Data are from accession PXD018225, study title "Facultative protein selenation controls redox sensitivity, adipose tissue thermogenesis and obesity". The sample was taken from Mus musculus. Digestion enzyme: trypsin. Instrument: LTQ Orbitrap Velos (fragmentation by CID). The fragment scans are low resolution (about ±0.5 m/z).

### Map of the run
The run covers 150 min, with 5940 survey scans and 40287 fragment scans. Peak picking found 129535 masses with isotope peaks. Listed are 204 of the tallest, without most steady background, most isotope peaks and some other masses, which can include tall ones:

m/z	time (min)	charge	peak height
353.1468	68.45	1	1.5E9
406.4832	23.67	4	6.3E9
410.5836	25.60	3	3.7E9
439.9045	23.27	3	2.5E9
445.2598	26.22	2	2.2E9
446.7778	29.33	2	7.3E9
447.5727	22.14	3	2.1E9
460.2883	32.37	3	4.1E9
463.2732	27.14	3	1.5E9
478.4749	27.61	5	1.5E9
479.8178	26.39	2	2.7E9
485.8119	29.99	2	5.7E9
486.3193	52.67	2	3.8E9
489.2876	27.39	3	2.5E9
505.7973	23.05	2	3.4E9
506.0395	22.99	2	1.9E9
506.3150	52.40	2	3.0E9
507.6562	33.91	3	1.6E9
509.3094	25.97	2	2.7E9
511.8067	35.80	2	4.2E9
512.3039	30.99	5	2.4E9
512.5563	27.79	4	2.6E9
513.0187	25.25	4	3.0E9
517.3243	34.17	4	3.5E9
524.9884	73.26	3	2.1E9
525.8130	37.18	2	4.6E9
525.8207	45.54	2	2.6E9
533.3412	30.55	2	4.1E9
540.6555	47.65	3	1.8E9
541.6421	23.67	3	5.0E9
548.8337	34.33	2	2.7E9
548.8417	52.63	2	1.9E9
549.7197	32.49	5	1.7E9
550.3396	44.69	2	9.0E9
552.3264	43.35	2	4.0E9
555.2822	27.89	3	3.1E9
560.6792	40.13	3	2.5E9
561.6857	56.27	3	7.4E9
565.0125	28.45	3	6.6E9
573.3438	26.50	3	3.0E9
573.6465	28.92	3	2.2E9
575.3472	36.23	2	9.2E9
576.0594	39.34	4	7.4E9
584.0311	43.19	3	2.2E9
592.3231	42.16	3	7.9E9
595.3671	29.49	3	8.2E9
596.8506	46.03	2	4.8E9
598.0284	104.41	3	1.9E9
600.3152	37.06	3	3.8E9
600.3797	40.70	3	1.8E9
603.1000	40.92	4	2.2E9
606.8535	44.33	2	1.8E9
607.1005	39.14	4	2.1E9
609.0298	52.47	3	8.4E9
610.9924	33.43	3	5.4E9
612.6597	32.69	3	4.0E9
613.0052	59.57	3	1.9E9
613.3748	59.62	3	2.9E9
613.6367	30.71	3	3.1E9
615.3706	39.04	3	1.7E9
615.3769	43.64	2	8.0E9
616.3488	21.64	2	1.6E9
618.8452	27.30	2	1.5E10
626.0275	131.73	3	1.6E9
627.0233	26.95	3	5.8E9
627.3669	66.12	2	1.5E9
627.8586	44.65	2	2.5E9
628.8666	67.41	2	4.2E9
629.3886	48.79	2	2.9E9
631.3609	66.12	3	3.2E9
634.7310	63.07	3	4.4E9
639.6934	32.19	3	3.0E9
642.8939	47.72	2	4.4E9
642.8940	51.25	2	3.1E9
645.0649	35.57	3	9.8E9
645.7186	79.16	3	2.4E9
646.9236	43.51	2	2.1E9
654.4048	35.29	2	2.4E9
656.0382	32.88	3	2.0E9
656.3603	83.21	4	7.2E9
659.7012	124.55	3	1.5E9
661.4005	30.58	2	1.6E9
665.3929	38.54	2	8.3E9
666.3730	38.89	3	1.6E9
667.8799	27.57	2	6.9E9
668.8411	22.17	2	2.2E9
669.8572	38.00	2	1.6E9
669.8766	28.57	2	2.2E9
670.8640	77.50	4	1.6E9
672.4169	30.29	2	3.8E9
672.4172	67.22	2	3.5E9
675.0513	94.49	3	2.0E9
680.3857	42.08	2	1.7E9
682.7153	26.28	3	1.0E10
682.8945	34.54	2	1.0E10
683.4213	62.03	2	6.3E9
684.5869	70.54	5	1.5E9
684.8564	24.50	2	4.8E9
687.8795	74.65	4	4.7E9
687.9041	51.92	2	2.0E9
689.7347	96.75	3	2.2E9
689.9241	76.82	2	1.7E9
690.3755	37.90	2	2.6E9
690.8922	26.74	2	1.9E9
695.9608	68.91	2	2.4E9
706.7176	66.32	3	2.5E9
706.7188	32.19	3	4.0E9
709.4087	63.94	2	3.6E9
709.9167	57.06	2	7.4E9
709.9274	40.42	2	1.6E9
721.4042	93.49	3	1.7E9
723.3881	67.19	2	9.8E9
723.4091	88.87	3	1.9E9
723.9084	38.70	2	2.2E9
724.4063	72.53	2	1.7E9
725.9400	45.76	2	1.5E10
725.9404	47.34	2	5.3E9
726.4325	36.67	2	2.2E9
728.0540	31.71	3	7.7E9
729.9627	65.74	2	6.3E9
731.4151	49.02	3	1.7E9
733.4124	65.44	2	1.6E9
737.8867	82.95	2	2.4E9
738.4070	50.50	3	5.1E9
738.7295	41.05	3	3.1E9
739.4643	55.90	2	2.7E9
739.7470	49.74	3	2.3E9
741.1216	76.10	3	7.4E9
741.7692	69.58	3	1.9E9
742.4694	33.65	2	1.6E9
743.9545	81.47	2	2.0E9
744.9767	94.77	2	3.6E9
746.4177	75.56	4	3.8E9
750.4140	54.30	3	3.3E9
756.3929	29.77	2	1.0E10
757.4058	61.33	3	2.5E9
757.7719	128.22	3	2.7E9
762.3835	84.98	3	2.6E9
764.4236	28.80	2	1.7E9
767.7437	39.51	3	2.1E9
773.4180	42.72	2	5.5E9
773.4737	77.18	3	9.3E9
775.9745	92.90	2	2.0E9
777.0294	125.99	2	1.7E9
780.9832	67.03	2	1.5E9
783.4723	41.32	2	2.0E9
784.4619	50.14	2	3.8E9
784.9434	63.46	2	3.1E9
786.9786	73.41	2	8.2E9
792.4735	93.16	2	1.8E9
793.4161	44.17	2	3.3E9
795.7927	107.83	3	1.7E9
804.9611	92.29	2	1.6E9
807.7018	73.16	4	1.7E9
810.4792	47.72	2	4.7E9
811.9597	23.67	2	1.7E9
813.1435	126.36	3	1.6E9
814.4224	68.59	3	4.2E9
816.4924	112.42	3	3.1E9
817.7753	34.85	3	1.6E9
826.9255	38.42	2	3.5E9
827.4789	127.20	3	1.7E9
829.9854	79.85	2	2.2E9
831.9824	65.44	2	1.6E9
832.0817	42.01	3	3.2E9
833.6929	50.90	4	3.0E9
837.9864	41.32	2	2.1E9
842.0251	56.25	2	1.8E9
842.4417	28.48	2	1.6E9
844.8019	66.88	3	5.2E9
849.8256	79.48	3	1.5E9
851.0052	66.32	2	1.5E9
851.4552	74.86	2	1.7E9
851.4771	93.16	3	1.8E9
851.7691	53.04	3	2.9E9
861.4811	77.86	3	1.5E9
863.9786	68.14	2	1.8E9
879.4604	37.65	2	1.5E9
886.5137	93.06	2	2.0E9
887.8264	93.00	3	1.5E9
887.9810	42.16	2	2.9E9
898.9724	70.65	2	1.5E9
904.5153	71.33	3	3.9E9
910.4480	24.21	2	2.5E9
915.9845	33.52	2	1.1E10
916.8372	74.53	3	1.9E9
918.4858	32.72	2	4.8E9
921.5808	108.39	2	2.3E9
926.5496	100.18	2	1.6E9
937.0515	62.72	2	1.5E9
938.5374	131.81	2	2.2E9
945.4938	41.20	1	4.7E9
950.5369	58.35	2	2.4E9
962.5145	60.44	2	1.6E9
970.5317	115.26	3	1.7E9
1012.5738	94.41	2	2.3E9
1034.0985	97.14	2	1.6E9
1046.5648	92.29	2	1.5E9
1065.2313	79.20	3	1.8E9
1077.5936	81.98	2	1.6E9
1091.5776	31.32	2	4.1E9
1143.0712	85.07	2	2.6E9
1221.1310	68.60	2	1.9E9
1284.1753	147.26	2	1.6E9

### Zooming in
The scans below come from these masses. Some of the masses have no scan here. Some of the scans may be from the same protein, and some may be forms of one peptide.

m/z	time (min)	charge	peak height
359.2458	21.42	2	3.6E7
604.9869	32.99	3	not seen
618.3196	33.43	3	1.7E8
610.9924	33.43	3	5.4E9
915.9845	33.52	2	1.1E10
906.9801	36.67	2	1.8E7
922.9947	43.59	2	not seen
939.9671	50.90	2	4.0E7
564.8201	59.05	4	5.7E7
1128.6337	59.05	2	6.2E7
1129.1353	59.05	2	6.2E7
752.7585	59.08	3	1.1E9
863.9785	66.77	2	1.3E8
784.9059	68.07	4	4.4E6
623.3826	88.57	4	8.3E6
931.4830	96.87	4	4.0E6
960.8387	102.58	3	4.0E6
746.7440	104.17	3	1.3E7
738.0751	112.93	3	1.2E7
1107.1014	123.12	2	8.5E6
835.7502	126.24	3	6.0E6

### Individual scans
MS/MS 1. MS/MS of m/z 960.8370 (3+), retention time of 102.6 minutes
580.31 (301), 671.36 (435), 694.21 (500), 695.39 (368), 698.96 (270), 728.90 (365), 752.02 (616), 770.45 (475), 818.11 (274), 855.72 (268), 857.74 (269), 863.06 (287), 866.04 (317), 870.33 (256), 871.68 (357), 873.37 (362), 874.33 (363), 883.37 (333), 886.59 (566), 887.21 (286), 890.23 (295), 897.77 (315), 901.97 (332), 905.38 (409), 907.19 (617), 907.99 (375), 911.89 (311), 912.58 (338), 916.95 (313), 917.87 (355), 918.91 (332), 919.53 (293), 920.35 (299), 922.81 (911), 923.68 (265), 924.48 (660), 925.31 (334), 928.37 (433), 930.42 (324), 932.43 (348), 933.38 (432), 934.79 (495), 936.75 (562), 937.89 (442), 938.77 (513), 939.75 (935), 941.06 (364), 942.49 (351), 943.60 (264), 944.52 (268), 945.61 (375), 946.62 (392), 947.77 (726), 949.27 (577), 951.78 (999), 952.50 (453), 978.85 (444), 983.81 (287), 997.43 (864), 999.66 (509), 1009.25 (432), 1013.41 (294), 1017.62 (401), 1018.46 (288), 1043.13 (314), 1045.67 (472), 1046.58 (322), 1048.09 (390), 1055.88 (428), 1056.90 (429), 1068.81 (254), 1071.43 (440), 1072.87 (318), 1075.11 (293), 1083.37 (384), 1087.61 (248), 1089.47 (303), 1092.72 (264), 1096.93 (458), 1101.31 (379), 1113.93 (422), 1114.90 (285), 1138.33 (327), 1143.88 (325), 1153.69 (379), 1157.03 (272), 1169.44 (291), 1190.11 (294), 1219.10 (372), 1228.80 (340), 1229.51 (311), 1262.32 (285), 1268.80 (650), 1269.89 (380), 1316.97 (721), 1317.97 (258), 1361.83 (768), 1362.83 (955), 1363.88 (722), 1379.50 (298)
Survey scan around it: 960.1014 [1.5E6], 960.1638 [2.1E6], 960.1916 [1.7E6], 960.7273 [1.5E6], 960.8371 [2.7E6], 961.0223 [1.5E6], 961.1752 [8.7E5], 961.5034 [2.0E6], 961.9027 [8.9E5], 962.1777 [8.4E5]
Ranked matches: {"[TMT6plex]-DVGGIVLANAC[Nethylmaleimide]GPC[Nethylmaleimide]IGQWDRK[TMT6plex]": "95%"}
Source protein: Aconitate hydratase, mitochondrial (Aco2, Q99KI0)
Annotated peaks:
- b5, 671.36
- b6, 770.45
- y11 2+, 871.68
- y12 2+, 907.19
- y5-NH3, 944.52
- y14 2+, 999.66
- b9, 1068.81
- y19 2+, 1219.10
- y20 2+, 1268.80

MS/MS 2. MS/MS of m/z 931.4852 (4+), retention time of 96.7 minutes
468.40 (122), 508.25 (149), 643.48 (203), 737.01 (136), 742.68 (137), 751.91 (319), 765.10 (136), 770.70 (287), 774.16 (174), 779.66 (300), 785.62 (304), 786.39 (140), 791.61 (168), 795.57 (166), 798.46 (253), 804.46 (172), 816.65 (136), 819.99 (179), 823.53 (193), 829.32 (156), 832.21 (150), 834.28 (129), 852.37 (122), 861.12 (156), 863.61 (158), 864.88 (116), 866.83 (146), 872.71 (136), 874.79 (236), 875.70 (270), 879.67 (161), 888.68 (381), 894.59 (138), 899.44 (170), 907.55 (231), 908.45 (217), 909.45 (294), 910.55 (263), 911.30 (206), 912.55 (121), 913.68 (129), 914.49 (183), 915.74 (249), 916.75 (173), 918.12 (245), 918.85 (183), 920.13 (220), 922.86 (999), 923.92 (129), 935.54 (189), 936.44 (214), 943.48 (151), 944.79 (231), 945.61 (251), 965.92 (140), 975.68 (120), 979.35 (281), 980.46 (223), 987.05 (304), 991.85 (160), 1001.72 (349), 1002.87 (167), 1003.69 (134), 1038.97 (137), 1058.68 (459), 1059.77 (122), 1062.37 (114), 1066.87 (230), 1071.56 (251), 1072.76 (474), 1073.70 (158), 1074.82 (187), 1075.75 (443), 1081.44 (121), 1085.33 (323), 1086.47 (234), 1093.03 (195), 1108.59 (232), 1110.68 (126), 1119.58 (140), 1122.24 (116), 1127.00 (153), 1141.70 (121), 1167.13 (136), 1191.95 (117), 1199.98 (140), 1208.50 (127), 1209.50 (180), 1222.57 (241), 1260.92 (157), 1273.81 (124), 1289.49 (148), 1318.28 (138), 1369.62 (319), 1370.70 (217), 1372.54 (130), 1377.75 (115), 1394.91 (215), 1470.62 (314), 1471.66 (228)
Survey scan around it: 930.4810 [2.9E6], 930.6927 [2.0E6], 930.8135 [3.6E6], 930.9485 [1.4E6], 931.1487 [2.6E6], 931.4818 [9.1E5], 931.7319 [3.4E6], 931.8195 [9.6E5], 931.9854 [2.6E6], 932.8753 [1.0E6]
Ranked matches: {"C[Nethylmaleimide]VIK[TMT6plex]HPNGTQETILLNHTFNETQIEWFR": "99%"}
Source protein: Aconitate hydratase, mitochondrial (Aco2, Q99KI0)
Annotated peaks:
- b5 2+, 468.40
- y3, 508.25
- b17 3+, 751.91
- b18 3+, 785.62
- b4, 798.46
- b13 2+, 888.68
- a5, 907.55
- y14 2+, 918.12
- b5, 935.54
- b15 2+, 1001.72
- b16 2+, 1058.68
- b25 3+ or y17-H2O 2+, 1072.76
- y17 2+, 1081.44
- y8, 1108.59
- y9, 1222.57
- y10, 1369.62
- y10 13C, 1370.70
- y23 2+, 1394.91
- y11, 1470.62
- y11 13C, 1471.66

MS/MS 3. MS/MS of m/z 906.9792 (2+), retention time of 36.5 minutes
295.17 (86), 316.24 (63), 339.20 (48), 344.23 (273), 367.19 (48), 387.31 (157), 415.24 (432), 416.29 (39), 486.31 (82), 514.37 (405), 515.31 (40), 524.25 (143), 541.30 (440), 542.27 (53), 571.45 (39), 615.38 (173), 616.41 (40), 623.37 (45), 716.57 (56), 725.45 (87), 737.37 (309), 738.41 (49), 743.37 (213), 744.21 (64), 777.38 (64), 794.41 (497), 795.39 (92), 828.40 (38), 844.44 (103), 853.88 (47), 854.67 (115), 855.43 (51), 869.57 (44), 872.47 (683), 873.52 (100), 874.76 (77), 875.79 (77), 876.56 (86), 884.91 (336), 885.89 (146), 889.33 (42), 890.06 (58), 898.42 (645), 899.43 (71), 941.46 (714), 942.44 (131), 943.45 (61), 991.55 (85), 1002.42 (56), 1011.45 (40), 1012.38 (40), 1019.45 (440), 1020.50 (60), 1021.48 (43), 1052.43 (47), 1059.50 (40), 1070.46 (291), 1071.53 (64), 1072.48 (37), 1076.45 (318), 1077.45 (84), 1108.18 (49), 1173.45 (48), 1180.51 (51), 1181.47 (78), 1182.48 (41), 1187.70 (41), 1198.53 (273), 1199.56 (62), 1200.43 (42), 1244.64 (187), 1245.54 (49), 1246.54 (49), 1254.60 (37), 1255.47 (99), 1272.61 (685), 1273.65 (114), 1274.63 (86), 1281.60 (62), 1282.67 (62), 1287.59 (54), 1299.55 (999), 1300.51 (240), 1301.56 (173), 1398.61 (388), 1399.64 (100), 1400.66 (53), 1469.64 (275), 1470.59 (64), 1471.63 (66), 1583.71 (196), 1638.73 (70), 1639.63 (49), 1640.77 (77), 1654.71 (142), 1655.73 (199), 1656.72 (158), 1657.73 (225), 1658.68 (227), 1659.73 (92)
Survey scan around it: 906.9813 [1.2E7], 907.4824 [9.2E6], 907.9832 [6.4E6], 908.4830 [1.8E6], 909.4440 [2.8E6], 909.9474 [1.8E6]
Ranked matches: {"[TMT6plex]-NAVTQEFGPVPD[Dehydrated]TAR": "50%", "[TMT6plex]-NAVTQEFGPVPDT[Dehydrated]AR": "35%", "none of these": "15%"}
The fragments leave the site open.
Source protein: Aconitate hydratase, mitochondrial (Aco2, Q99KI0)
Annotated peaks (top candidate):
- a1, 316.24
- b1, 344.23
- a2, 387.31
- b2, 415.24
- b2 13C, 416.29
- a3, 486.31
- b3, 514.37
- b3 13C, 515.31
- y5-NH3, 524.25
- y5, 541.30
- y5 13C, 542.27
- b4, 615.38
- b4 13C, 616.41
- b5-H2O, 725.45
- y7, 737.37
- y7 13C, 738.41
- b5, 743.37
- b5 13C, 744.21
- y8-NH3, 777.38
- y8, 794.41
- y8 13C, 795.39
- a6, 844.44
- b6, 872.47
- b6 13C, 873.52
- y9, 941.46
- y9 13C, 942.44
- b7-NH3, 1002.42
- b7, 1019.45
- b7 13C, 1020.50
- y10-H2O, 1052.43
- b8-NH3, 1059.50
- y10, 1070.46
- y10 13C, 1071.53
- b8, 1076.45
- b8 13C, 1077.45
- b9, 1173.45
- y11-H2O, 1180.51
- y11-NH3, 1181.47
- y11-NH3 13C, 1182.48
- y11, 1198.53
- y11 13C, 1199.56
- a10, 1244.64
- b10-H2O, 1254.60
- b10, 1272.61
- b10 13C, 1273.65
- y12-H2O, 1281.60
- y12, 1299.55
- y12 13C, 1300.51
- y13, 1398.61
- y13 13C, 1399.64
- y14, 1469.64
- y14 13C, 1470.59
- b14, 1638.73
- b14 13C, 1639.63

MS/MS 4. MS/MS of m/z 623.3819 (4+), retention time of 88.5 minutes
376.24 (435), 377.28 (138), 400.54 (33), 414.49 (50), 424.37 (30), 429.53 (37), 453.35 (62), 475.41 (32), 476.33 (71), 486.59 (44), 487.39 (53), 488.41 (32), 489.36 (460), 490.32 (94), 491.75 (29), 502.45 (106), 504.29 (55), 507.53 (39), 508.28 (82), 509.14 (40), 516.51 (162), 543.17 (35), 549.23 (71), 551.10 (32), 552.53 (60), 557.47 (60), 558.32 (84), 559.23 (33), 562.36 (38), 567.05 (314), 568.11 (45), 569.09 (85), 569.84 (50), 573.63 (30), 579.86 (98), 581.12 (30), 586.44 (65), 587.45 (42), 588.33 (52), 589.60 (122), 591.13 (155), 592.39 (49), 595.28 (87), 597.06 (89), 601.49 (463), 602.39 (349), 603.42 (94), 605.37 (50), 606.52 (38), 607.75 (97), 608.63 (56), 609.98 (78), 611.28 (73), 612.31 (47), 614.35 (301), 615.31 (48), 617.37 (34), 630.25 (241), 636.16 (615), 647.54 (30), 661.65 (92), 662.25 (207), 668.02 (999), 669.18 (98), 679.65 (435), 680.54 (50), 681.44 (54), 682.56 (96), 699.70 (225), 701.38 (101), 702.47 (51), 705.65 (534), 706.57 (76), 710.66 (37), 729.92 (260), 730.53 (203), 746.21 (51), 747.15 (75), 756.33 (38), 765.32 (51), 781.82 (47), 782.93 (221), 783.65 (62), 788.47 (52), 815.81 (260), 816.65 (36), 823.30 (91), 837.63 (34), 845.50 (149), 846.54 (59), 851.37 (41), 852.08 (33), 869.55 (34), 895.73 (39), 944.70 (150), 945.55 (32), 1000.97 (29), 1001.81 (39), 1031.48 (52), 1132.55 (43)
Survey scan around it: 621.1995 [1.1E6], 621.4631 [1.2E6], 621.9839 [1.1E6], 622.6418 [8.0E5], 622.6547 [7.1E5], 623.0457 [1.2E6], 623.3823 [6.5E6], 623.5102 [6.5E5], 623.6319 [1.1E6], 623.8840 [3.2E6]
Ranked matches: {"[TMT6plex]-LTGSLSGWTSPK[TMT6plex]DVILK[TMT6plex] via the M+1 peak": "99%"}
Source protein: Aconitate hydratase, mitochondrial (Aco2, Q99KI0)
Annotated peaks:
- y1, 376.24
- y1 13C, 377.28
- y2, 489.36
- y2 13C, 490.32
- b8 2+, 516.51
- b9 2+, 567.05
- b4, 588.33
- b10-H2O 2+, 601.49
- y3, 602.39
- y3 13C, 603.42
- y7 2+, 636.16
- y8 2+, 679.65
- b5 or y4, 701.38
- y9 2+, 729.92
- b6, 788.47
- y10 2+, 823.30
- b7, 845.50
- b7 13C, 846.54
- b14 2+, 944.70
- b8, 1031.48
- b9, 1132.55

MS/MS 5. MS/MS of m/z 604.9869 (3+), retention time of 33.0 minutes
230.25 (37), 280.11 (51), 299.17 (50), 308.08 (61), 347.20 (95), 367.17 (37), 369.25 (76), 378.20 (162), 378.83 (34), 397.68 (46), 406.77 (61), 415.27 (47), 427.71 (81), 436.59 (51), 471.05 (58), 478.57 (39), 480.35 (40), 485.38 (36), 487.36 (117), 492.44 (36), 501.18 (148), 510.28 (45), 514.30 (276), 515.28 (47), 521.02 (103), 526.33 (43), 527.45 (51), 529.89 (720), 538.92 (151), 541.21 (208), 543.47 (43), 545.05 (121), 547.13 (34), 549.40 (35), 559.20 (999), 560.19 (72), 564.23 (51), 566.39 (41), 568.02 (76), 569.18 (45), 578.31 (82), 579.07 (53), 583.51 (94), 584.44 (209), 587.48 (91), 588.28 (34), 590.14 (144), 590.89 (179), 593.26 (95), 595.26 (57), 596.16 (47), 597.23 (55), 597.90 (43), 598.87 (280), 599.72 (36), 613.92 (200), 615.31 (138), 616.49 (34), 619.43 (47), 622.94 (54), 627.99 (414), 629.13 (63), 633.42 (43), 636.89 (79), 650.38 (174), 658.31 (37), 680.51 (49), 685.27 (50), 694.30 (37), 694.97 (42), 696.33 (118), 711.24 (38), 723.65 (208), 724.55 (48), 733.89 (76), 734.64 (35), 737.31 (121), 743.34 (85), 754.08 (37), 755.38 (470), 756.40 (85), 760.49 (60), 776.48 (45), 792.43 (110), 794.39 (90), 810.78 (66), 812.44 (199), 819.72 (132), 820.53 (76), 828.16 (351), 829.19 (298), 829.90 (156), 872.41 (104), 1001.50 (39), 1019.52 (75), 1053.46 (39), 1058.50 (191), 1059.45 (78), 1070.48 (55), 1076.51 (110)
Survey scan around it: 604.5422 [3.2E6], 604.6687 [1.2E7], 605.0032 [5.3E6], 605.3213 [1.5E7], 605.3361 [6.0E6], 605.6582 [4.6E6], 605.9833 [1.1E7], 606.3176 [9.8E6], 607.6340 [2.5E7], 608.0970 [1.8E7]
Ranked matches: none found

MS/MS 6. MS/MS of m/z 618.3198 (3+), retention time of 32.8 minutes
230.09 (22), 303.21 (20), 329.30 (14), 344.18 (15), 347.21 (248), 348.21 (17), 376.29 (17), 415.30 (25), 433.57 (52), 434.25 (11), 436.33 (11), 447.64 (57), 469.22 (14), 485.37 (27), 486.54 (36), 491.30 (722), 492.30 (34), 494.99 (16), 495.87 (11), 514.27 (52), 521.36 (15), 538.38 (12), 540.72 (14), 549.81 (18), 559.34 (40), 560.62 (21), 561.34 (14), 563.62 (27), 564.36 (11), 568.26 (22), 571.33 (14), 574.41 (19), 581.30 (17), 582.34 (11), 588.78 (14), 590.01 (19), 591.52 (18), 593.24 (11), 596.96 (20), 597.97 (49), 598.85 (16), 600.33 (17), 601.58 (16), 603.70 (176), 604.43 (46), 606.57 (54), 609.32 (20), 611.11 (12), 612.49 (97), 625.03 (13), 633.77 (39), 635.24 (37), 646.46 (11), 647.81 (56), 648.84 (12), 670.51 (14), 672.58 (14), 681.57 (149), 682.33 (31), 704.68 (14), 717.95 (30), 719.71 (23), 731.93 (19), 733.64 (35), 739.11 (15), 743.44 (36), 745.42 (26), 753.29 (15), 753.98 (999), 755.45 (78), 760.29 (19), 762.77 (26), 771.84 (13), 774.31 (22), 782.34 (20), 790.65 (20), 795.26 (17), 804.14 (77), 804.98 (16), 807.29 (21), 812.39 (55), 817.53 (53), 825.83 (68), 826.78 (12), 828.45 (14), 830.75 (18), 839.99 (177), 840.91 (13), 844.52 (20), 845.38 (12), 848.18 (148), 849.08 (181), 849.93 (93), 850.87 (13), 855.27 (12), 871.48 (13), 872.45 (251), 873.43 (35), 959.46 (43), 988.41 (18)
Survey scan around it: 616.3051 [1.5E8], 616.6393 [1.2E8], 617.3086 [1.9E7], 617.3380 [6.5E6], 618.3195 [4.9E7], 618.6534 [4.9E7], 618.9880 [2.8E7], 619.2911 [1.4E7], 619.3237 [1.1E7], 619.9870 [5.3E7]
Ranked matches: {"[TMT6plex]-NAVTQEFGPVPDTAR and a sodium ion in place of a proton (+21.982 Da), position not fixed by the fragments": "40%", "none of these": "60%"}
Source protein: Aconitate hydratase, mitochondrial (Aco2, Q99KI0), if the peptide is right
Annotated peaks:
- y3, 347.21
- b2, 415.30
- b3, 514.27
- y5, 559.34
- precursor-H2O 3+, 612.49
- b10 2+, 647.81
- b5, 743.44
- b12 2+, 753.98
- y8, 812.39
- b14 2+, 839.99
- y9, 959.46

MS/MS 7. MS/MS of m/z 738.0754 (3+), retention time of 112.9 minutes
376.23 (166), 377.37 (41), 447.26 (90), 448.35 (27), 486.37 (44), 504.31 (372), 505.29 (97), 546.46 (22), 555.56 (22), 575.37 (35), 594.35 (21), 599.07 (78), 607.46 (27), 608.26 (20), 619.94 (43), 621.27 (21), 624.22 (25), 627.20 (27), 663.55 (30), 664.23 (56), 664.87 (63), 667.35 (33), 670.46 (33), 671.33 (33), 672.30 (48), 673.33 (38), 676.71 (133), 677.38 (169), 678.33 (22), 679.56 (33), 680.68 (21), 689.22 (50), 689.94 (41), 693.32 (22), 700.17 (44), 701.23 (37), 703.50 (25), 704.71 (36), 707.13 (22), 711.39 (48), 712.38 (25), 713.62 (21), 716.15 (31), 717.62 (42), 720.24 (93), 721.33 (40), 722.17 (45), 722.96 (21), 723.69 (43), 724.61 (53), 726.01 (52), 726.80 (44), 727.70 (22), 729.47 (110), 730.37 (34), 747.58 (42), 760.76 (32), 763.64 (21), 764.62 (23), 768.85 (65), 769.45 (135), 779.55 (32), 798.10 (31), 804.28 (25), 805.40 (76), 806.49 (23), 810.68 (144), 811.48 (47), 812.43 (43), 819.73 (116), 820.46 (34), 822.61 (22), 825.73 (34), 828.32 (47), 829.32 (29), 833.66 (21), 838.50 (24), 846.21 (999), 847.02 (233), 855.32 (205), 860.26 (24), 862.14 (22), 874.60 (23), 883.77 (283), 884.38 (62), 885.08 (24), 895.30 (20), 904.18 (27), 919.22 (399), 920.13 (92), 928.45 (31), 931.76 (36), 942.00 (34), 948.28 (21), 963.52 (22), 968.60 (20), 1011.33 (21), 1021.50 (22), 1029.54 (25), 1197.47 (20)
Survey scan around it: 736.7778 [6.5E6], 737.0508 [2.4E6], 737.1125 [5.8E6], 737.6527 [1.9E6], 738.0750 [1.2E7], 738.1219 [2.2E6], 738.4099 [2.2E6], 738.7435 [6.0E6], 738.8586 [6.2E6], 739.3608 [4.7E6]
Ranked matches: {"[TMT6plex]-DINQEVYNFLATAGAK[TMT6plex]": "90%"}
Source protein: Aconitate hydratase, mitochondrial (Aco2, Q99KI0)
Annotated peaks:
- y1, 376.23
- y1 13C, 377.37
- y2, 447.26
- y2 13C, 448.35
- y3, 504.31
- y3 13C, 505.29
- y4, 575.37
- y6-H2O, 729.47
- b12-H2O 2+, 810.68
- b12 2+, 819.73
- b13-H2O 2+, 846.21
- b13 2+, 855.32
- b14 2+, 883.77
- b15 2+, 919.22
- b6, 928.45

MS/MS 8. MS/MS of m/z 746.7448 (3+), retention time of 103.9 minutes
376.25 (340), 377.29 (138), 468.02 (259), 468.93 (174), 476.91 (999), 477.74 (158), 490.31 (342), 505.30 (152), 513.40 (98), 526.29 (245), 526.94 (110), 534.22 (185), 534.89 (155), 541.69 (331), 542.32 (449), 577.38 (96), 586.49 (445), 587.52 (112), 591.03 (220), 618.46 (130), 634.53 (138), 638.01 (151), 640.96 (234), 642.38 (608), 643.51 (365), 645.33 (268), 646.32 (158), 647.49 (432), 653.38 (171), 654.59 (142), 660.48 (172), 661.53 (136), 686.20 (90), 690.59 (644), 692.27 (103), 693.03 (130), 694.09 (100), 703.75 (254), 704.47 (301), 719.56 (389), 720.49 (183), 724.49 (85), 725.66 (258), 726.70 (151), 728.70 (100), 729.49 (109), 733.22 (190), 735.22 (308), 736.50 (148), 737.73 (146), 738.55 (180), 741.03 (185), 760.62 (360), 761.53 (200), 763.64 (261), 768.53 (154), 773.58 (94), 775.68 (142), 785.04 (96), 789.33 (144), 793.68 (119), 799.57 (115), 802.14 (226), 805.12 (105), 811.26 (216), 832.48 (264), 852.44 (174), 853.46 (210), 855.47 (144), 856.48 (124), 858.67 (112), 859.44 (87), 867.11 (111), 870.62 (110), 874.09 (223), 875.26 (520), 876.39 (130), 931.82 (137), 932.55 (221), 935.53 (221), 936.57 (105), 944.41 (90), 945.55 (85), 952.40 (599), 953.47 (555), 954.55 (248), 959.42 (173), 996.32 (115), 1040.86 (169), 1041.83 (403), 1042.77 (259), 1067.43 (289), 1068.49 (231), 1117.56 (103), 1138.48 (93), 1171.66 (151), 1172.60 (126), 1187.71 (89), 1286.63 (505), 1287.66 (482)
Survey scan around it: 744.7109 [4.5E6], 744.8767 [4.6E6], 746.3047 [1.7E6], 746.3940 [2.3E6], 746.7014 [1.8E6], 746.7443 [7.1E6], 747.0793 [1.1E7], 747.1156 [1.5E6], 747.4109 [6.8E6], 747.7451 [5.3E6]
Ranked matches: {"[TMT6plex]-Q[Deamidated]GLLPLTFADPSDYNK[TMT6plex]": "95%"}
Source protein: Aconitate hydratase, mitochondrial (Aco2, Q99KI0)
Annotated peaks:
- y1, 376.25
- y6 2+, 476.91
- y2, 490.31
- b9 2+, 586.49
- b4, 642.38
- y3, 653.38
- b11 2+, 692.27
- b6, 852.44
- y13 2+ or y5, 855.47
- b14 2+, 875.26
- b7-H2O, 935.53
- b7-H2O 13C, 936.57
- y6, 952.40
- y7, 1067.43
- y7 13C, 1068.49
- y8, 1138.48
- b9, 1171.66
- b9 13C, 1172.60
- b10, 1286.63
- b10 13C, 1287.66

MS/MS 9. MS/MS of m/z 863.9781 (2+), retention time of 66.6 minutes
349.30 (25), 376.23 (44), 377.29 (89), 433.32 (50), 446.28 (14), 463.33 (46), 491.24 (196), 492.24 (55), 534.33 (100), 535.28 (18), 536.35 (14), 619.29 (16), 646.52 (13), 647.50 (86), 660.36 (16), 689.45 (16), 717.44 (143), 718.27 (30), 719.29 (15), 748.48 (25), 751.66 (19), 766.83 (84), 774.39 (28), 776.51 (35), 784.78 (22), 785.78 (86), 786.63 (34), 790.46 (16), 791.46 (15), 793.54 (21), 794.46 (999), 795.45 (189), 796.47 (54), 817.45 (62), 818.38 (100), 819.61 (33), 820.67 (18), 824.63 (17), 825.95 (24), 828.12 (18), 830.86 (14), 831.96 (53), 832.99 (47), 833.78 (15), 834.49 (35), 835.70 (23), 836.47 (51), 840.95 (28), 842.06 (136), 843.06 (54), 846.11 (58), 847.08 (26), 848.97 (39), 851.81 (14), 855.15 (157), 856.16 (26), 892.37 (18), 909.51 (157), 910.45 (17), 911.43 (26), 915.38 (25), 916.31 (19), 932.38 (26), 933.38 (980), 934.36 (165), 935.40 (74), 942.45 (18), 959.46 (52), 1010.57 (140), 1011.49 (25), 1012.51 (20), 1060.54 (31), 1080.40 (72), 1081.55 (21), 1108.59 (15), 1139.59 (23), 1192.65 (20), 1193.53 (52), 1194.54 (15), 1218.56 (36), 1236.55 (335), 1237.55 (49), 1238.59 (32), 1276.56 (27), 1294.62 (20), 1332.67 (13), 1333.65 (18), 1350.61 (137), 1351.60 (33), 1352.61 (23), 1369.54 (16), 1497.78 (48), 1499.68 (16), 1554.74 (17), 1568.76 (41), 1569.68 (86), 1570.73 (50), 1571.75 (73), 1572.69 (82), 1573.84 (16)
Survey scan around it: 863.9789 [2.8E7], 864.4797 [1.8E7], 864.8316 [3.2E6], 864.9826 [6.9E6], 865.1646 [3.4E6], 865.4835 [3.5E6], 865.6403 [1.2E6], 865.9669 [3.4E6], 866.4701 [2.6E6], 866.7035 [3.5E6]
Ranked matches: {"[TMT6plex]-FNPETDFLTGK[TMT6plex]": "99%"}
Source protein: Aconitate hydratase, mitochondrial (Aco2, Q99KI0)
Annotated peaks:
- a1, 349.30
- y1, 376.23
- b1, 377.29
- y2, 433.32
- a2, 463.33
- b2, 491.24
- b2 13C, 492.24
- y3, 534.33
- y3 13C, 535.28
- y4, 647.50
- b4, 717.44
- b4 13C, 718.27
- y5-H2O, 776.51
- y5, 794.46
- y5 13C, 795.45
- b5, 818.38
- precursor-H2O 2+, 855.15
- y6, 909.51
- y6 13C, 910.45
- b6-H2O, 915.38
- b6, 933.38
- b6 13C, 934.36
- y7, 1010.57
- y7 13C, 1011.49
- b7, 1080.40
- b7 13C, 1081.55
- y8, 1139.59
- b8, 1193.53
- b8 13C, 1194.54
- y9-H2O, 1218.56
- y9, 1236.55
- y9 13C, 1237.55
- b9-H2O, 1276.56
- b9, 1294.62
- y10, 1350.61
- b10, 1351.60
- b10 13C, 1352.61

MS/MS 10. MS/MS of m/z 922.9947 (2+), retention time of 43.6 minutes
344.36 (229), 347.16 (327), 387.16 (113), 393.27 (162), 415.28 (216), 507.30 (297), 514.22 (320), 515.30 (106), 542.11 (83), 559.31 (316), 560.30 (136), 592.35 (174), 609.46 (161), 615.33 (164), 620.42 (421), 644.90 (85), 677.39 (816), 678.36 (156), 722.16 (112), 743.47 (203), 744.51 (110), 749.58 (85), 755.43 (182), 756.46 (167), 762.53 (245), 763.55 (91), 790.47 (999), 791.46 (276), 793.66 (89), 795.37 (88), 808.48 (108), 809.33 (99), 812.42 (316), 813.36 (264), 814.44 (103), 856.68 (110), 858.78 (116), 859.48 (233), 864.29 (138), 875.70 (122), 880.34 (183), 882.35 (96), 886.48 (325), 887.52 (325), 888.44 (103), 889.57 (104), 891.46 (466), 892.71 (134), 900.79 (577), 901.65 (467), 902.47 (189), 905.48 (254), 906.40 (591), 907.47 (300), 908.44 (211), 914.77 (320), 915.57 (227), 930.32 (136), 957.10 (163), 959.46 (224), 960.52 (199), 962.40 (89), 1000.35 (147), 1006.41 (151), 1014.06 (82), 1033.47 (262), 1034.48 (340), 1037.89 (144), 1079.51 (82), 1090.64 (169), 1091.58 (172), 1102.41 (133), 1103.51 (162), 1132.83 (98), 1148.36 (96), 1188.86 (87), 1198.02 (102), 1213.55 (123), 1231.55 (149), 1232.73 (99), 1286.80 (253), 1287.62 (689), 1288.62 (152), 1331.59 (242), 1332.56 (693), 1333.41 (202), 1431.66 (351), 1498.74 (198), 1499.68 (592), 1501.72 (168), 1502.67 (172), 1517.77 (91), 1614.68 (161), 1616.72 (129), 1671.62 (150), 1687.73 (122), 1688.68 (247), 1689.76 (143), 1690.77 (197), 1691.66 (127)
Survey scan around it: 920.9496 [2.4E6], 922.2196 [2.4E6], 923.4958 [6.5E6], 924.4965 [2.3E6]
Ranked matches: {"[TMT6plex]-NAVTQE[Methyl]FGPVPDTAR": "90%"}
Source protein: Aconitate hydratase, mitochondrial (Aco2, Q99KI0)
Annotated peaks:
- y3, 347.16
- a2, 387.16
- b2, 415.28
- b3, 514.22
- b3 13C, 515.30
- y5, 559.31
- y5 13C, 560.30
- b4, 615.33
- b5, 743.47
- b5 13C, 744.51
- y7, 755.43
- y8-NH3, 795.37
- y8, 812.42
- b6, 886.48
- precursor-NH3 2+, 914.77
- y9, 959.46
- b7, 1033.47
- b8, 1090.64
- y10, 1102.41
- y11-NH3, 1213.55
- b10, 1286.80
- y12, 1331.59
- b12, 1498.74
- y14, 1501.72
- y14 13C, 1502.67

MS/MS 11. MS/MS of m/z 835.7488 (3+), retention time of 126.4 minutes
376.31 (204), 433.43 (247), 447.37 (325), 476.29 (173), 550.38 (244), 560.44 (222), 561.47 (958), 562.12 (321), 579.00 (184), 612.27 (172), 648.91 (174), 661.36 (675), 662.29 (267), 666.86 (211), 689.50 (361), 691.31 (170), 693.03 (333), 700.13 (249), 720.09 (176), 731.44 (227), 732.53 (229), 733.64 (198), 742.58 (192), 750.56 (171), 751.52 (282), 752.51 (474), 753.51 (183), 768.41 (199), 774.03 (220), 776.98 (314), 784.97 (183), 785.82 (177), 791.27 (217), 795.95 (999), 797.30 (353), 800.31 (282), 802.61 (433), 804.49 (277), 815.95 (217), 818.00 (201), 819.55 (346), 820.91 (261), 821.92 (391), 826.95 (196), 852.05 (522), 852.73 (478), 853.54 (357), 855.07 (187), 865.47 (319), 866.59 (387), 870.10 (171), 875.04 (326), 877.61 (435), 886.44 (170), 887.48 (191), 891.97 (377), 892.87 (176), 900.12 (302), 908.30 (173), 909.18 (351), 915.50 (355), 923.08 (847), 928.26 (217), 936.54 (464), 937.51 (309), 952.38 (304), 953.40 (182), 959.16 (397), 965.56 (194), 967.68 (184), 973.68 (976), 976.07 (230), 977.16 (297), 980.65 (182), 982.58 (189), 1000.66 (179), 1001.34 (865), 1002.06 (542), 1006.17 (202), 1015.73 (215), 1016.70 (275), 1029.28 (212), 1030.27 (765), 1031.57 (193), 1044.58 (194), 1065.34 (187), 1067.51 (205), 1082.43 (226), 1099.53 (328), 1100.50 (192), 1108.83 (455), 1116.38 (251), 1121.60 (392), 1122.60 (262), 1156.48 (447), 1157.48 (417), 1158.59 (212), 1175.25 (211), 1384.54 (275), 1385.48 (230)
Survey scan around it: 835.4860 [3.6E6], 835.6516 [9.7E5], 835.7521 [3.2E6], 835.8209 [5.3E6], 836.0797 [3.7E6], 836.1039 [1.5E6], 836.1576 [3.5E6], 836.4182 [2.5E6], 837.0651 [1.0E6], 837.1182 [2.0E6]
Ranked matches: {"[TMT6plex]-D[Dehydrated]VGGIVLANAC[Nethylmaleimide]GPC[Nethylmaleimide]IGQWDR": "80%", "none of these": "20%"}
Source protein: Aconitate hydratase, mitochondrial (Aco2, Q99KI0), if the peptide is right
Annotated peaks:
- y3, 476.29
- y8 2+, 550.38
- b10 2+, 561.47
- y5, 661.36
- y5 13C, 662.29
- y10 2+, 693.03
- b6 or b13 2+, 752.51
- y13 2+, 820.91
- b7, 865.47
- b14 2+, 866.59
- y14 2+, 877.61
- b15 2+, 923.08
- b8, 936.54
- b8 13C, 937.51
- b17 2+, 1015.73
- y8-NH3, 1082.43
- y8, 1099.53
- y8 13C, 1100.50
- b18 2+, 1108.83
- b10, 1121.60
- b10 13C, 1122.60
- y9, 1156.48
- y10, 1384.54
- y10 13C, 1385.48

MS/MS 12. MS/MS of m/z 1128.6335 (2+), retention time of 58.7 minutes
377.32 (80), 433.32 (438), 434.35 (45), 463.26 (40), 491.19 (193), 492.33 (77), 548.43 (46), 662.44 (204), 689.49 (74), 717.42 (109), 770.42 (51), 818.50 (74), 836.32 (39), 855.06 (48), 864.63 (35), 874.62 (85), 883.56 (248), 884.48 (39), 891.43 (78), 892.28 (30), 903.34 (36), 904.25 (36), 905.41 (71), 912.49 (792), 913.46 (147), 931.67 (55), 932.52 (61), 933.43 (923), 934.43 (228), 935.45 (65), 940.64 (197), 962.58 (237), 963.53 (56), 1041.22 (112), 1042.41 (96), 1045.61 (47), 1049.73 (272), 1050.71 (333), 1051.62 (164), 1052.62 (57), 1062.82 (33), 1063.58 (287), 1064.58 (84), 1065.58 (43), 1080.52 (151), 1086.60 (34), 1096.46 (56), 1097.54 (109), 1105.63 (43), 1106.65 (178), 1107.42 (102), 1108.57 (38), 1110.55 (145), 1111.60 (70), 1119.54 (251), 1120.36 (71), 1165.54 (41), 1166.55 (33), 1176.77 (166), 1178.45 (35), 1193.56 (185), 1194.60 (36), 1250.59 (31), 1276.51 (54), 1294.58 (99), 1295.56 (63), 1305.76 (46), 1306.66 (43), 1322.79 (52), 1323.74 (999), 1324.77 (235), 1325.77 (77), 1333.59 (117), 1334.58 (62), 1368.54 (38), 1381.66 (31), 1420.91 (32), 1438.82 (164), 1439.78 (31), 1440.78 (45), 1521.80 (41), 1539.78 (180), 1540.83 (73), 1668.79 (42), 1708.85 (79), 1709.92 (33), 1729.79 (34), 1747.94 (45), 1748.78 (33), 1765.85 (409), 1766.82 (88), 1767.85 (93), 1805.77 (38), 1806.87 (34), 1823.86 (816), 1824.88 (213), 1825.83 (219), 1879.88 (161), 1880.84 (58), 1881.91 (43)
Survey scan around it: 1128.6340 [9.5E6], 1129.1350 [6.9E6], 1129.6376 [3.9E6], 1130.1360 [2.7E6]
Against scan 9, this peptide measures about 529.31 Da heavier. The peaks in common include that scan's b2, b4, b5, b6, b7, b8, b9 and y2. Moved by the same mass: scan 9's y3 to 1063.58 (y6 here), y4 to 1176.77 (y7 here), y5 to 1323.74 (y8 here), y6 to 1438.82 (y9 here), y7 to 1539.78 (y10 here).
Ranked matches: {"[TMT6plex]-FNPETDFLTGK[TMT6plex]DGK[TMT6plex]": "99%"}
Source protein: Aconitate hydratase, mitochondrial (Aco2, Q99KI0)
Annotated peaks:
- b1, 377.32
- y2, 433.32
- y2 13C, 434.35
- a2, 463.26
- b2, 491.19
- b2 13C, 492.33
- y3, 548.43
- y8 2+, 662.44
- b4, 717.42
- y10 2+, 770.42
- b5, 818.50
- y12-H2O 2+, 874.62
- y12 2+, 883.56
- b12 2+, 912.49
- b6, 933.43
- b6 13C, 934.43
- y13 2+, 940.64
- y5, 962.58
- y5 13C, 963.53
- y6-H2O, 1045.61
- y6, 1063.58
- y6 13C, 1064.58
- b7, 1080.52
- precursor-H2O 2+, 1119.54
- a8, 1165.54
- y7, 1176.77
- b8, 1193.56
- b8 13C, 1194.60
- b9-H2O, 1276.51
- b9, 1294.58
- b9 13C, 1295.56
- y8-H2O, 1305.76
- y8, 1323.74
- y8 13C, 1324.77
- b10-H2O, 1333.59
- y9, 1438.82
- y9 13C, 1439.78
- y10-H2O, 1521.80
- y10, 1539.78
- y10 13C, 1540.83
- y11, 1668.79
- b11, 1708.85
- b11 13C, 1709.92
- y12-H2O, 1747.94
- y12-H2O 13C, 1748.78
- y12, 1765.85
- y12 13C, 1766.82
- b12, 1823.86
- b12 13C, 1824.88
- y13, 1879.88

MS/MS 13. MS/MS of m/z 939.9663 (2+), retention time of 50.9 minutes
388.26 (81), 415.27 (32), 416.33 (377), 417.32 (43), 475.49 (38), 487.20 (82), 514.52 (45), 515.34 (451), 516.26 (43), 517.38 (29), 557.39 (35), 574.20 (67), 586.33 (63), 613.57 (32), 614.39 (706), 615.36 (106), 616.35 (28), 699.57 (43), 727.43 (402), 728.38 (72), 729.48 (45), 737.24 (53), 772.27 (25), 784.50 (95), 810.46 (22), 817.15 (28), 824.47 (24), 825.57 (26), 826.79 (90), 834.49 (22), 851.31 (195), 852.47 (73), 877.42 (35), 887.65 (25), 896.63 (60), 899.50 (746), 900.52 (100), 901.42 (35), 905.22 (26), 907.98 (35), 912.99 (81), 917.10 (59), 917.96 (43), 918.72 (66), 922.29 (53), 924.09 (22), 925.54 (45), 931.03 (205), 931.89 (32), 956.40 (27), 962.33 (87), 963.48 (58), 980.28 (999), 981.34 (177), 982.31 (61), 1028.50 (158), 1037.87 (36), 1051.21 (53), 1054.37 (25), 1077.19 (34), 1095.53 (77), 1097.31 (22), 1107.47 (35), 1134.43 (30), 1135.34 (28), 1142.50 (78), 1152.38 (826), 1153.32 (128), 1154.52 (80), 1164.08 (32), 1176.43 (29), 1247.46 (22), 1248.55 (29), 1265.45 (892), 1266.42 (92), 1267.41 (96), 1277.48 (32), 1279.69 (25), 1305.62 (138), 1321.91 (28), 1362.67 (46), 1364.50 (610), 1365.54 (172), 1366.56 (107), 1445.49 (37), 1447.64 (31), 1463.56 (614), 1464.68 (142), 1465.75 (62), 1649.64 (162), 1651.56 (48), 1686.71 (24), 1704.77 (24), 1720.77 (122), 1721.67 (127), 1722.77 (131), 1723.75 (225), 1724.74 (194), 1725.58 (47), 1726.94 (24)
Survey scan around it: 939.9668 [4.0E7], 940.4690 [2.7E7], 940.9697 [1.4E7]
Ranked matches: {"[TMT6plex]-WVVIGDENYGEGS[Dehydrated]SR": "40%", "[TMT6plex]-WVVIGDENYGEGSS[Dehydrated]R": "40%", "[TMT6plex]-WVVIGDENYGE[Dehydrated]GSSR": "10%"}
The fragments leave the site open.
Source protein: Aconitate hydratase, mitochondrial (Aco2, Q99KI0)
Annotated peaks (top candidate):
- a1 or y4, 388.26
- b1, 416.33
- b1 13C, 417.32
- a2, 487.20
- b2, 515.34
- b2 13C, 516.26
- y6, 574.20
- a3, 586.33
- b3, 614.39
- b3 13C, 615.36
- b4, 727.43
- b4 13C, 728.38
- y7, 737.24
- b5, 784.50
- y8, 851.31
- y8 13C, 852.47
- b6, 899.50
- b6 13C, 900.52
- precursor-H2O 2+, 931.03
- y9-H2O, 962.33
- y9-H2O 13C, 963.48
- y9, 980.28
- y9 13C, 981.34
- b7, 1028.50
- y10, 1095.53
- y11-H2O, 1134.43
- b8, 1142.50
- y11, 1152.38
- y11 13C, 1153.32
- y12-H2O, 1247.46
- y12-NH3, 1248.55
- y12, 1265.45
- y12 13C, 1266.42
- b9, 1305.62
- b10, 1362.67
- y13, 1364.50
- y13 13C, 1365.54
- y14, 1463.56
- y14 13C, 1464.68
- b14-H2O, 1686.71
- b14, 1704.77

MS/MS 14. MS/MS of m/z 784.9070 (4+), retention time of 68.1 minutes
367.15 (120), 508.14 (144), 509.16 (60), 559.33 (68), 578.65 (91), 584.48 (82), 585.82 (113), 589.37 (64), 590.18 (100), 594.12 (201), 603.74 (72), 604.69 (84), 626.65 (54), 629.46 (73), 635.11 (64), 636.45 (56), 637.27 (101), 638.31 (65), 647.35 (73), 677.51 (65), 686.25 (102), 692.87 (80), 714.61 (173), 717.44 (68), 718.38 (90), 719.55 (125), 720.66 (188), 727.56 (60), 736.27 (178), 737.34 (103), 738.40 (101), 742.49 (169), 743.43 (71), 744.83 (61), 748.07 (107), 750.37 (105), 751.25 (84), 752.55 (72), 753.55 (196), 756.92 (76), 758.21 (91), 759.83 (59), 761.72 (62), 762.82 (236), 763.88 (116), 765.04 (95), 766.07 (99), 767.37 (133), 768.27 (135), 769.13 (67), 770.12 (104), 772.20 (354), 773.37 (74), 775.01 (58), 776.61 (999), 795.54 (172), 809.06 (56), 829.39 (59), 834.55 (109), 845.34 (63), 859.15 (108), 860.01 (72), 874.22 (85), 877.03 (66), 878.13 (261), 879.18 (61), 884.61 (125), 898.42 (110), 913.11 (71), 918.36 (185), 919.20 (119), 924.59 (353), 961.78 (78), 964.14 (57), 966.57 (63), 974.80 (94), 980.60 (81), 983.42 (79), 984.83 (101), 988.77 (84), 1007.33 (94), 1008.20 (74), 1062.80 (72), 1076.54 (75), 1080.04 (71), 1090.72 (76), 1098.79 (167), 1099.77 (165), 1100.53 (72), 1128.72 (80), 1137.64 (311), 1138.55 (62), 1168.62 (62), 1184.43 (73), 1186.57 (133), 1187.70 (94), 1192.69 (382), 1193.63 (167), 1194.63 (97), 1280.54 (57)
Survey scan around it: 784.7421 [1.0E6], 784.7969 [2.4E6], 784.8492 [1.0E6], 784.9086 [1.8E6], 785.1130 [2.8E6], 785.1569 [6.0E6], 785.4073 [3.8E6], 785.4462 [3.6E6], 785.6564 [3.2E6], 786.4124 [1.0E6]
Ranked matches: {"[TMT6plex]-HPNGTQETILLNHTFNET[Dehydrated]QIEWFR": "40%", "[TMT6plex]-HPNGTQETILLNHTFNE[Dehydrated]TQIEWFR": "20%", "[TMT6plex]-HPNGTQETILLNHT[Dehydrated]FNETQIEWFR": "20%", "none of these": "20%"}
The fragments leave the site open.
Source protein: Aconitate hydratase, mitochondrial (Aco2, Q99KI0), if the peptide is right
Annotated peaks (top candidate):
- b1, 367.15
- y3, 508.14
- y3 13C, 509.16
- b4, 635.11
- y4, 637.27
- b5-H2O, 718.38
- b5, 736.27
- b5 13C, 737.34
- y5, 750.37
- y12 2+, 795.54
- b14-H2O 2+, 884.61
- y23 3+, 924.59
- b8-H2O, 1076.54

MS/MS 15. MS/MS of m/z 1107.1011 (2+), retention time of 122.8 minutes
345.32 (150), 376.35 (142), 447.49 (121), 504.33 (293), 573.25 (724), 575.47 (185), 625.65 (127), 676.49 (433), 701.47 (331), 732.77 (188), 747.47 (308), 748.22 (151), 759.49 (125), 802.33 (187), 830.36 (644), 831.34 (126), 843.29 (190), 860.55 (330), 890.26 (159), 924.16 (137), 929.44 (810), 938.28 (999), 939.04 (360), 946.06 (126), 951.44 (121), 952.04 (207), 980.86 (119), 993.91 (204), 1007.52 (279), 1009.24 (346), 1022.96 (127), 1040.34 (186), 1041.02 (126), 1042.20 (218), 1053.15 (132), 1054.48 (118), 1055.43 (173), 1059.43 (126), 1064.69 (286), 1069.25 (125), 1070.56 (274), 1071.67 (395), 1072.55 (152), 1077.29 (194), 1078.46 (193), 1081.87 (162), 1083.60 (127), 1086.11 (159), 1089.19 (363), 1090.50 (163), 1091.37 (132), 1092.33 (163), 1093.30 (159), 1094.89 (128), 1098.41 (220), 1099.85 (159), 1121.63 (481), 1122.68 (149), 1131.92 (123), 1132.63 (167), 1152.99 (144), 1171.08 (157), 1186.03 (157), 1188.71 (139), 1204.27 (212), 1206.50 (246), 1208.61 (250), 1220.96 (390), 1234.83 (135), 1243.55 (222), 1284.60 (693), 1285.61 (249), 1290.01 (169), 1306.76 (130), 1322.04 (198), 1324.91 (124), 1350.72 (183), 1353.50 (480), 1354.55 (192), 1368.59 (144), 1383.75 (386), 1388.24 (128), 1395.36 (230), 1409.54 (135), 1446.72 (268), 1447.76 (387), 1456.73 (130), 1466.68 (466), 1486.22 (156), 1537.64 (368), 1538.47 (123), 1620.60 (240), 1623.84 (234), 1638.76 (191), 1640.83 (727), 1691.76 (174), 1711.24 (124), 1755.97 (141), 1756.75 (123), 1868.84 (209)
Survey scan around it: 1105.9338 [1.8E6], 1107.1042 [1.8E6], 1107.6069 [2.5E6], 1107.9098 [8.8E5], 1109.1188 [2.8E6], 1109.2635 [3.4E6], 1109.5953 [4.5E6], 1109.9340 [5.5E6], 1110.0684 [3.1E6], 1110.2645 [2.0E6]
Compared with scan 7, this peptide measures about 0.98 Da heavier. Shared peaks include that scan's y1, y3 and y4.
Ranked matches: {"[TMT6plex]-DIN[Deamidated]QEVYNFLATAGAK[TMT6plex]": "95%"}
Source protein: Aconitate hydratase, mitochondrial (Aco2, Q99KI0)
Annotated peaks:
- y1, 376.35
- y3, 504.33
- b3, 573.25
- y4, 575.47
- y5, 676.49
- b4, 701.47
- y6, 747.47
- a5, 802.33
- b5, 830.36
- b5 13C, 831.34
- y7, 860.55
- b6, 929.44
- y8, 1007.52
- y9, 1121.63
- y9 13C, 1122.68
- b8, 1206.50
- y10, 1284.60
- y10 13C, 1285.61
- b9, 1353.50
- b9 13C, 1354.55
- y11, 1383.75
- b10, 1466.68
- b11, 1537.64
- b11 13C, 1538.47
- y13-NH3, 1623.84
- b12, 1638.76
- y13, 1640.83
- b13-H2O, 1691.76
- y14, 1755.97
- y15, 1868.84

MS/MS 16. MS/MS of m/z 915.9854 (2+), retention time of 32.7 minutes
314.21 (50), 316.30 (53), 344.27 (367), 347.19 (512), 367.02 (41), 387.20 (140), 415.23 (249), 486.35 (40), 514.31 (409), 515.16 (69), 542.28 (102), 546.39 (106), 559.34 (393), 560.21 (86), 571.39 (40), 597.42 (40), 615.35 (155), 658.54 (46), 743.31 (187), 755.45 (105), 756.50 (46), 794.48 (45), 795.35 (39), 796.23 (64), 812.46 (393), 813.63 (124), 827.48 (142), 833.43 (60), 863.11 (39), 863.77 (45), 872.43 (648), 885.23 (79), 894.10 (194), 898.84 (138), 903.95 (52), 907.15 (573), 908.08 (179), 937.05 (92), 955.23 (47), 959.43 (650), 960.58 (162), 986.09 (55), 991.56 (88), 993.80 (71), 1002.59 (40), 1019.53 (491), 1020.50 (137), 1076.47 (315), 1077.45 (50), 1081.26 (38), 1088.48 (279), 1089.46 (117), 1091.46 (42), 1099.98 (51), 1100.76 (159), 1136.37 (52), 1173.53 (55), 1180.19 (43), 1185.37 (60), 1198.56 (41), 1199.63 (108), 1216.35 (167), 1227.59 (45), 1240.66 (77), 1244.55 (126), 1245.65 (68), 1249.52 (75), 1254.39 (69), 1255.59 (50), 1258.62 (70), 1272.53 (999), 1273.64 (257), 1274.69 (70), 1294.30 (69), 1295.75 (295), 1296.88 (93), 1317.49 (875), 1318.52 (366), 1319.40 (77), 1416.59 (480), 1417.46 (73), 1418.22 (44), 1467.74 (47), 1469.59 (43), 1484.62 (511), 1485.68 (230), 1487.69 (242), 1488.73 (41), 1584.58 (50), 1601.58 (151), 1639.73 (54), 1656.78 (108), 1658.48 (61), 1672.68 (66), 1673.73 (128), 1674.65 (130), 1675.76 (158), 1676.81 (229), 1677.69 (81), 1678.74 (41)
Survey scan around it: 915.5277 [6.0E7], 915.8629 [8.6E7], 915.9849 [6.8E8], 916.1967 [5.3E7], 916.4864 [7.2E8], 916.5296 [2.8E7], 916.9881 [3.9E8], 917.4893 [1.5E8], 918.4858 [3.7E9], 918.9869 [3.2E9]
Compared with scan 10, this peptide measures about 14.02 Da lighter. Recurring here: scan 10's b3, b4, b5, y3, y5, y7, y8 and y9. Shifted by that mass: scan 10's b6 to 872.43, b7 to 1019.53, b8 to 1076.47, b10 to 1272.53, b12 to 1484.62.
Ranked matches: {"[TMT6plex]-NAVTQEFGPVPDTAR": "99%"}
Source protein: Aconitate hydratase, mitochondrial (Aco2, Q99KI0)
Annotated peaks:
- a1, 316.30
- b1, 344.27
- y3, 347.19
- a2, 387.20
- b2, 415.23
- a3, 486.35
- b3, 514.31
- b3 13C, 515.16
- y5-NH3, 542.28
- y5, 559.34
- y5 13C, 560.21
- b4-H2O, 597.42
- b4, 615.35
- b5, 743.31
- y7, 755.45
- y7 13C, 756.50
- y8-H2O, 794.48
- y8, 812.46
- y8 13C, 813.63
- b6, 872.43
- precursor-H2O 2+, 907.15
- y9, 959.43
- y9 13C, 960.58
- a7, 991.56
- b7-NH3, 1002.59
- b7, 1019.53
- b7 13C, 1020.50
- b8, 1076.47
- b8 13C, 1077.45
- y10, 1088.48
- y10 13C, 1089.46
- b9, 1173.53
- y11-H2O, 1198.56
- y11, 1216.35
- a10, 1244.55
- b10, 1272.53
- b10 13C, 1273.64
- y12, 1317.49
- y12 13C, 1318.52
- y13, 1416.59
- y13 13C, 1417.46
- b12-NH3, 1467.74
- y14-H2O, 1469.59
- b12, 1484.62
- b12 13C, 1485.68
- y14, 1487.69
- y14 13C, 1488.73
- b14-NH3, 1639.73
- b14, 1656.78

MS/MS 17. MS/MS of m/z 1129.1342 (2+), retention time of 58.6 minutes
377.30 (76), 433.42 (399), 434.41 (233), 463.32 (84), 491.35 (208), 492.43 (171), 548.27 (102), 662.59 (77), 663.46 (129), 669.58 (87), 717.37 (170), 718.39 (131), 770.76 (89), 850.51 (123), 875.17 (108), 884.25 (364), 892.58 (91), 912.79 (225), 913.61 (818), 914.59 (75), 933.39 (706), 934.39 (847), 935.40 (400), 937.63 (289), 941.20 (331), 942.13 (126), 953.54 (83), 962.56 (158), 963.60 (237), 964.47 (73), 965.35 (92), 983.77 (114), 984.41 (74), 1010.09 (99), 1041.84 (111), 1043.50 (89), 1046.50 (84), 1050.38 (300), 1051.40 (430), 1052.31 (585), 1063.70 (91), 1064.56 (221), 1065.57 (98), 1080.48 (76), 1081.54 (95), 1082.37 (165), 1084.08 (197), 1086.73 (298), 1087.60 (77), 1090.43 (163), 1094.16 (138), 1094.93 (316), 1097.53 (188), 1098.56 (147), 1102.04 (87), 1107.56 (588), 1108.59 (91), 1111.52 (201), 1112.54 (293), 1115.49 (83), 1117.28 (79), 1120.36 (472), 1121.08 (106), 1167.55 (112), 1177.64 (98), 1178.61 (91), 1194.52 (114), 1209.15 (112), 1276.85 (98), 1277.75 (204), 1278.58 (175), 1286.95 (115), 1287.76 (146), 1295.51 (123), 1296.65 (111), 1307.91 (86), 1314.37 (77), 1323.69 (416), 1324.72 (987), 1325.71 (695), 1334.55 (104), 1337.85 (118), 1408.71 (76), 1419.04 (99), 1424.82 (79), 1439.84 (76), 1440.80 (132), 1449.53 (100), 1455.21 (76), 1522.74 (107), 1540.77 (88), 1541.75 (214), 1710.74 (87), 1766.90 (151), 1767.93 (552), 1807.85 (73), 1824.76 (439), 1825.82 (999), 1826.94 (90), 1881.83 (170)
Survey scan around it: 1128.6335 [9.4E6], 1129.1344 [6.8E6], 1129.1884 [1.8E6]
Compared with scan 12, the neutral mass is about 1.00 Da heavier. Recurring here: that scan's b1, y2, y3, y5, y6, y8 and y8 2+.
Ranked matches: {"[TMT6plex]-FN[Deamidated]PETDFLTGK[TMT6plex]DGK[TMT6plex]": "80%", "[TMT6plex]-FNPETDFLTGK[TMT6plex]DGK[TMT6plex] via the M+1 peak": "10%"}
The extra dalton could be deamidation or an isotope peak.
Source protein: Aconitate hydratase, mitochondrial (Aco2, Q99KI0)
Annotated peaks (top candidate):
- b1, 377.30
- y2, 433.42
- y3, 548.27
- y8 2+, 662.59
- b6, 934.39
- b6 13C, 935.40
- y13 2+, 941.20
- y5, 962.56
- y6-NH3, 1046.50
- y6, 1063.70
- b7-NH3, 1064.56
- b7-NH3 13C, 1065.57
- b7, 1081.54
- precursor-H2O 2+, 1120.36
- b8-NH3, 1177.64
- b8-NH3 13C, 1178.61
- b8, 1194.52
- b9, 1295.51
- b9 13C, 1296.65
- y8, 1323.69
- b10-H2O, 1334.55
- y10-NH3, 1522.74
- b12-NH3, 1807.85
- b12, 1824.76
- b13, 1881.83

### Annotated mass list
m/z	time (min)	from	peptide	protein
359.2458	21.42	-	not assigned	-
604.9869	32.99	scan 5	not assigned	-
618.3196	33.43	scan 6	[TMT6plex]-NAVTQEFGPVPDTAR with a sodium ion in place of a proton (+21.982 Da) (unlocalised) (only a guess)	Aco2, if the peptide is right
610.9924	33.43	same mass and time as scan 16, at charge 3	[TMT6plex]-NAVTQEFGPVPDTAR	Aco2
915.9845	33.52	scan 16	[TMT6plex]-NAVTQEFGPVPDTAR	Aco2
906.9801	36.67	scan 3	[TMT6plex]-NAVTQEFGPVPD[Dehydrated]TAR (site uncertain)	Aco2
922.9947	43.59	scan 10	[TMT6plex]-NAVTQE[Methyl]FGPVPDTAR	Aco2
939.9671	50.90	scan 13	[TMT6plex]-WVVIGDENYGEGS[Dehydrated]SR (site uncertain)	Aco2
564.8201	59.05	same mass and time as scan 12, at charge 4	[TMT6plex]-FNPETDFLTGK[TMT6plex]DGK[TMT6plex]	Aco2
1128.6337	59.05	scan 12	[TMT6plex]-FNPETDFLTGK[TMT6plex]DGK[TMT6plex]	Aco2
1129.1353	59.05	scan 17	[TMT6plex]-FN[Deamidated]PETDFLTGK[TMT6plex]DGK[TMT6plex] (uncertain)	Aco2
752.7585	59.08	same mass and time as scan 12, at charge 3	[TMT6plex]-FNPETDFLTGK[TMT6plex]DGK[TMT6plex]	Aco2
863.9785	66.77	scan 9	[TMT6plex]-FNPETDFLTGK[TMT6plex]	Aco2
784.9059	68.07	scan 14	[TMT6plex]-HPNGTQETILLNHTFNET[Dehydrated]QIEWFR (only a guess)	Aco2, if the peptide is right
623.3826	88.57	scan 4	[TMT6plex]-LTGSLSGWTSPK[TMT6plex]DVILK[TMT6plex] via the M+1 peak	Aco2
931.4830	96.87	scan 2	C[Nethylmaleimide]VIK[TMT6plex]HPNGTQETILLNHTFNETQIEWFR	Aco2
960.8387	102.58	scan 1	[TMT6plex]-DVGGIVLANAC[Nethylmaleimide]GPC[Nethylmaleimide]IGQWDRK[TMT6plex]	Aco2
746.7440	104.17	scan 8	[TMT6plex]-Q[Deamidated]GLLPLTFADPSDYNK[TMT6plex]	Aco2
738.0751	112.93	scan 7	[TMT6plex]-DINQEVYNFLATAGAK[TMT6plex]	Aco2
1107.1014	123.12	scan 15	[TMT6plex]-DIN[Deamidated]QEVYNFLATAGAK[TMT6plex]	Aco2
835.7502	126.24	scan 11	[TMT6plex]-D[Dehydrated]VGGIVLANAC[Nethylmaleimide]GPC[Nethylmaleimide]IGQWDR (uncertain)	Aco2, if the peptide is right

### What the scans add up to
- Scans 1, 2, 3, 4, 7, 8, 9, 10, 12, 13, 15, 16 and 17: 9 peptides of Aconitate hydratase, mitochondrial (Aco2, Q99KI0). These scans cover residues 145-160, 234-250, 438-458, 507-520, 634-648, 657-671, 702-717 and 740-767 of its 780 residues. Scans 6, 11 and 14 may belong here too.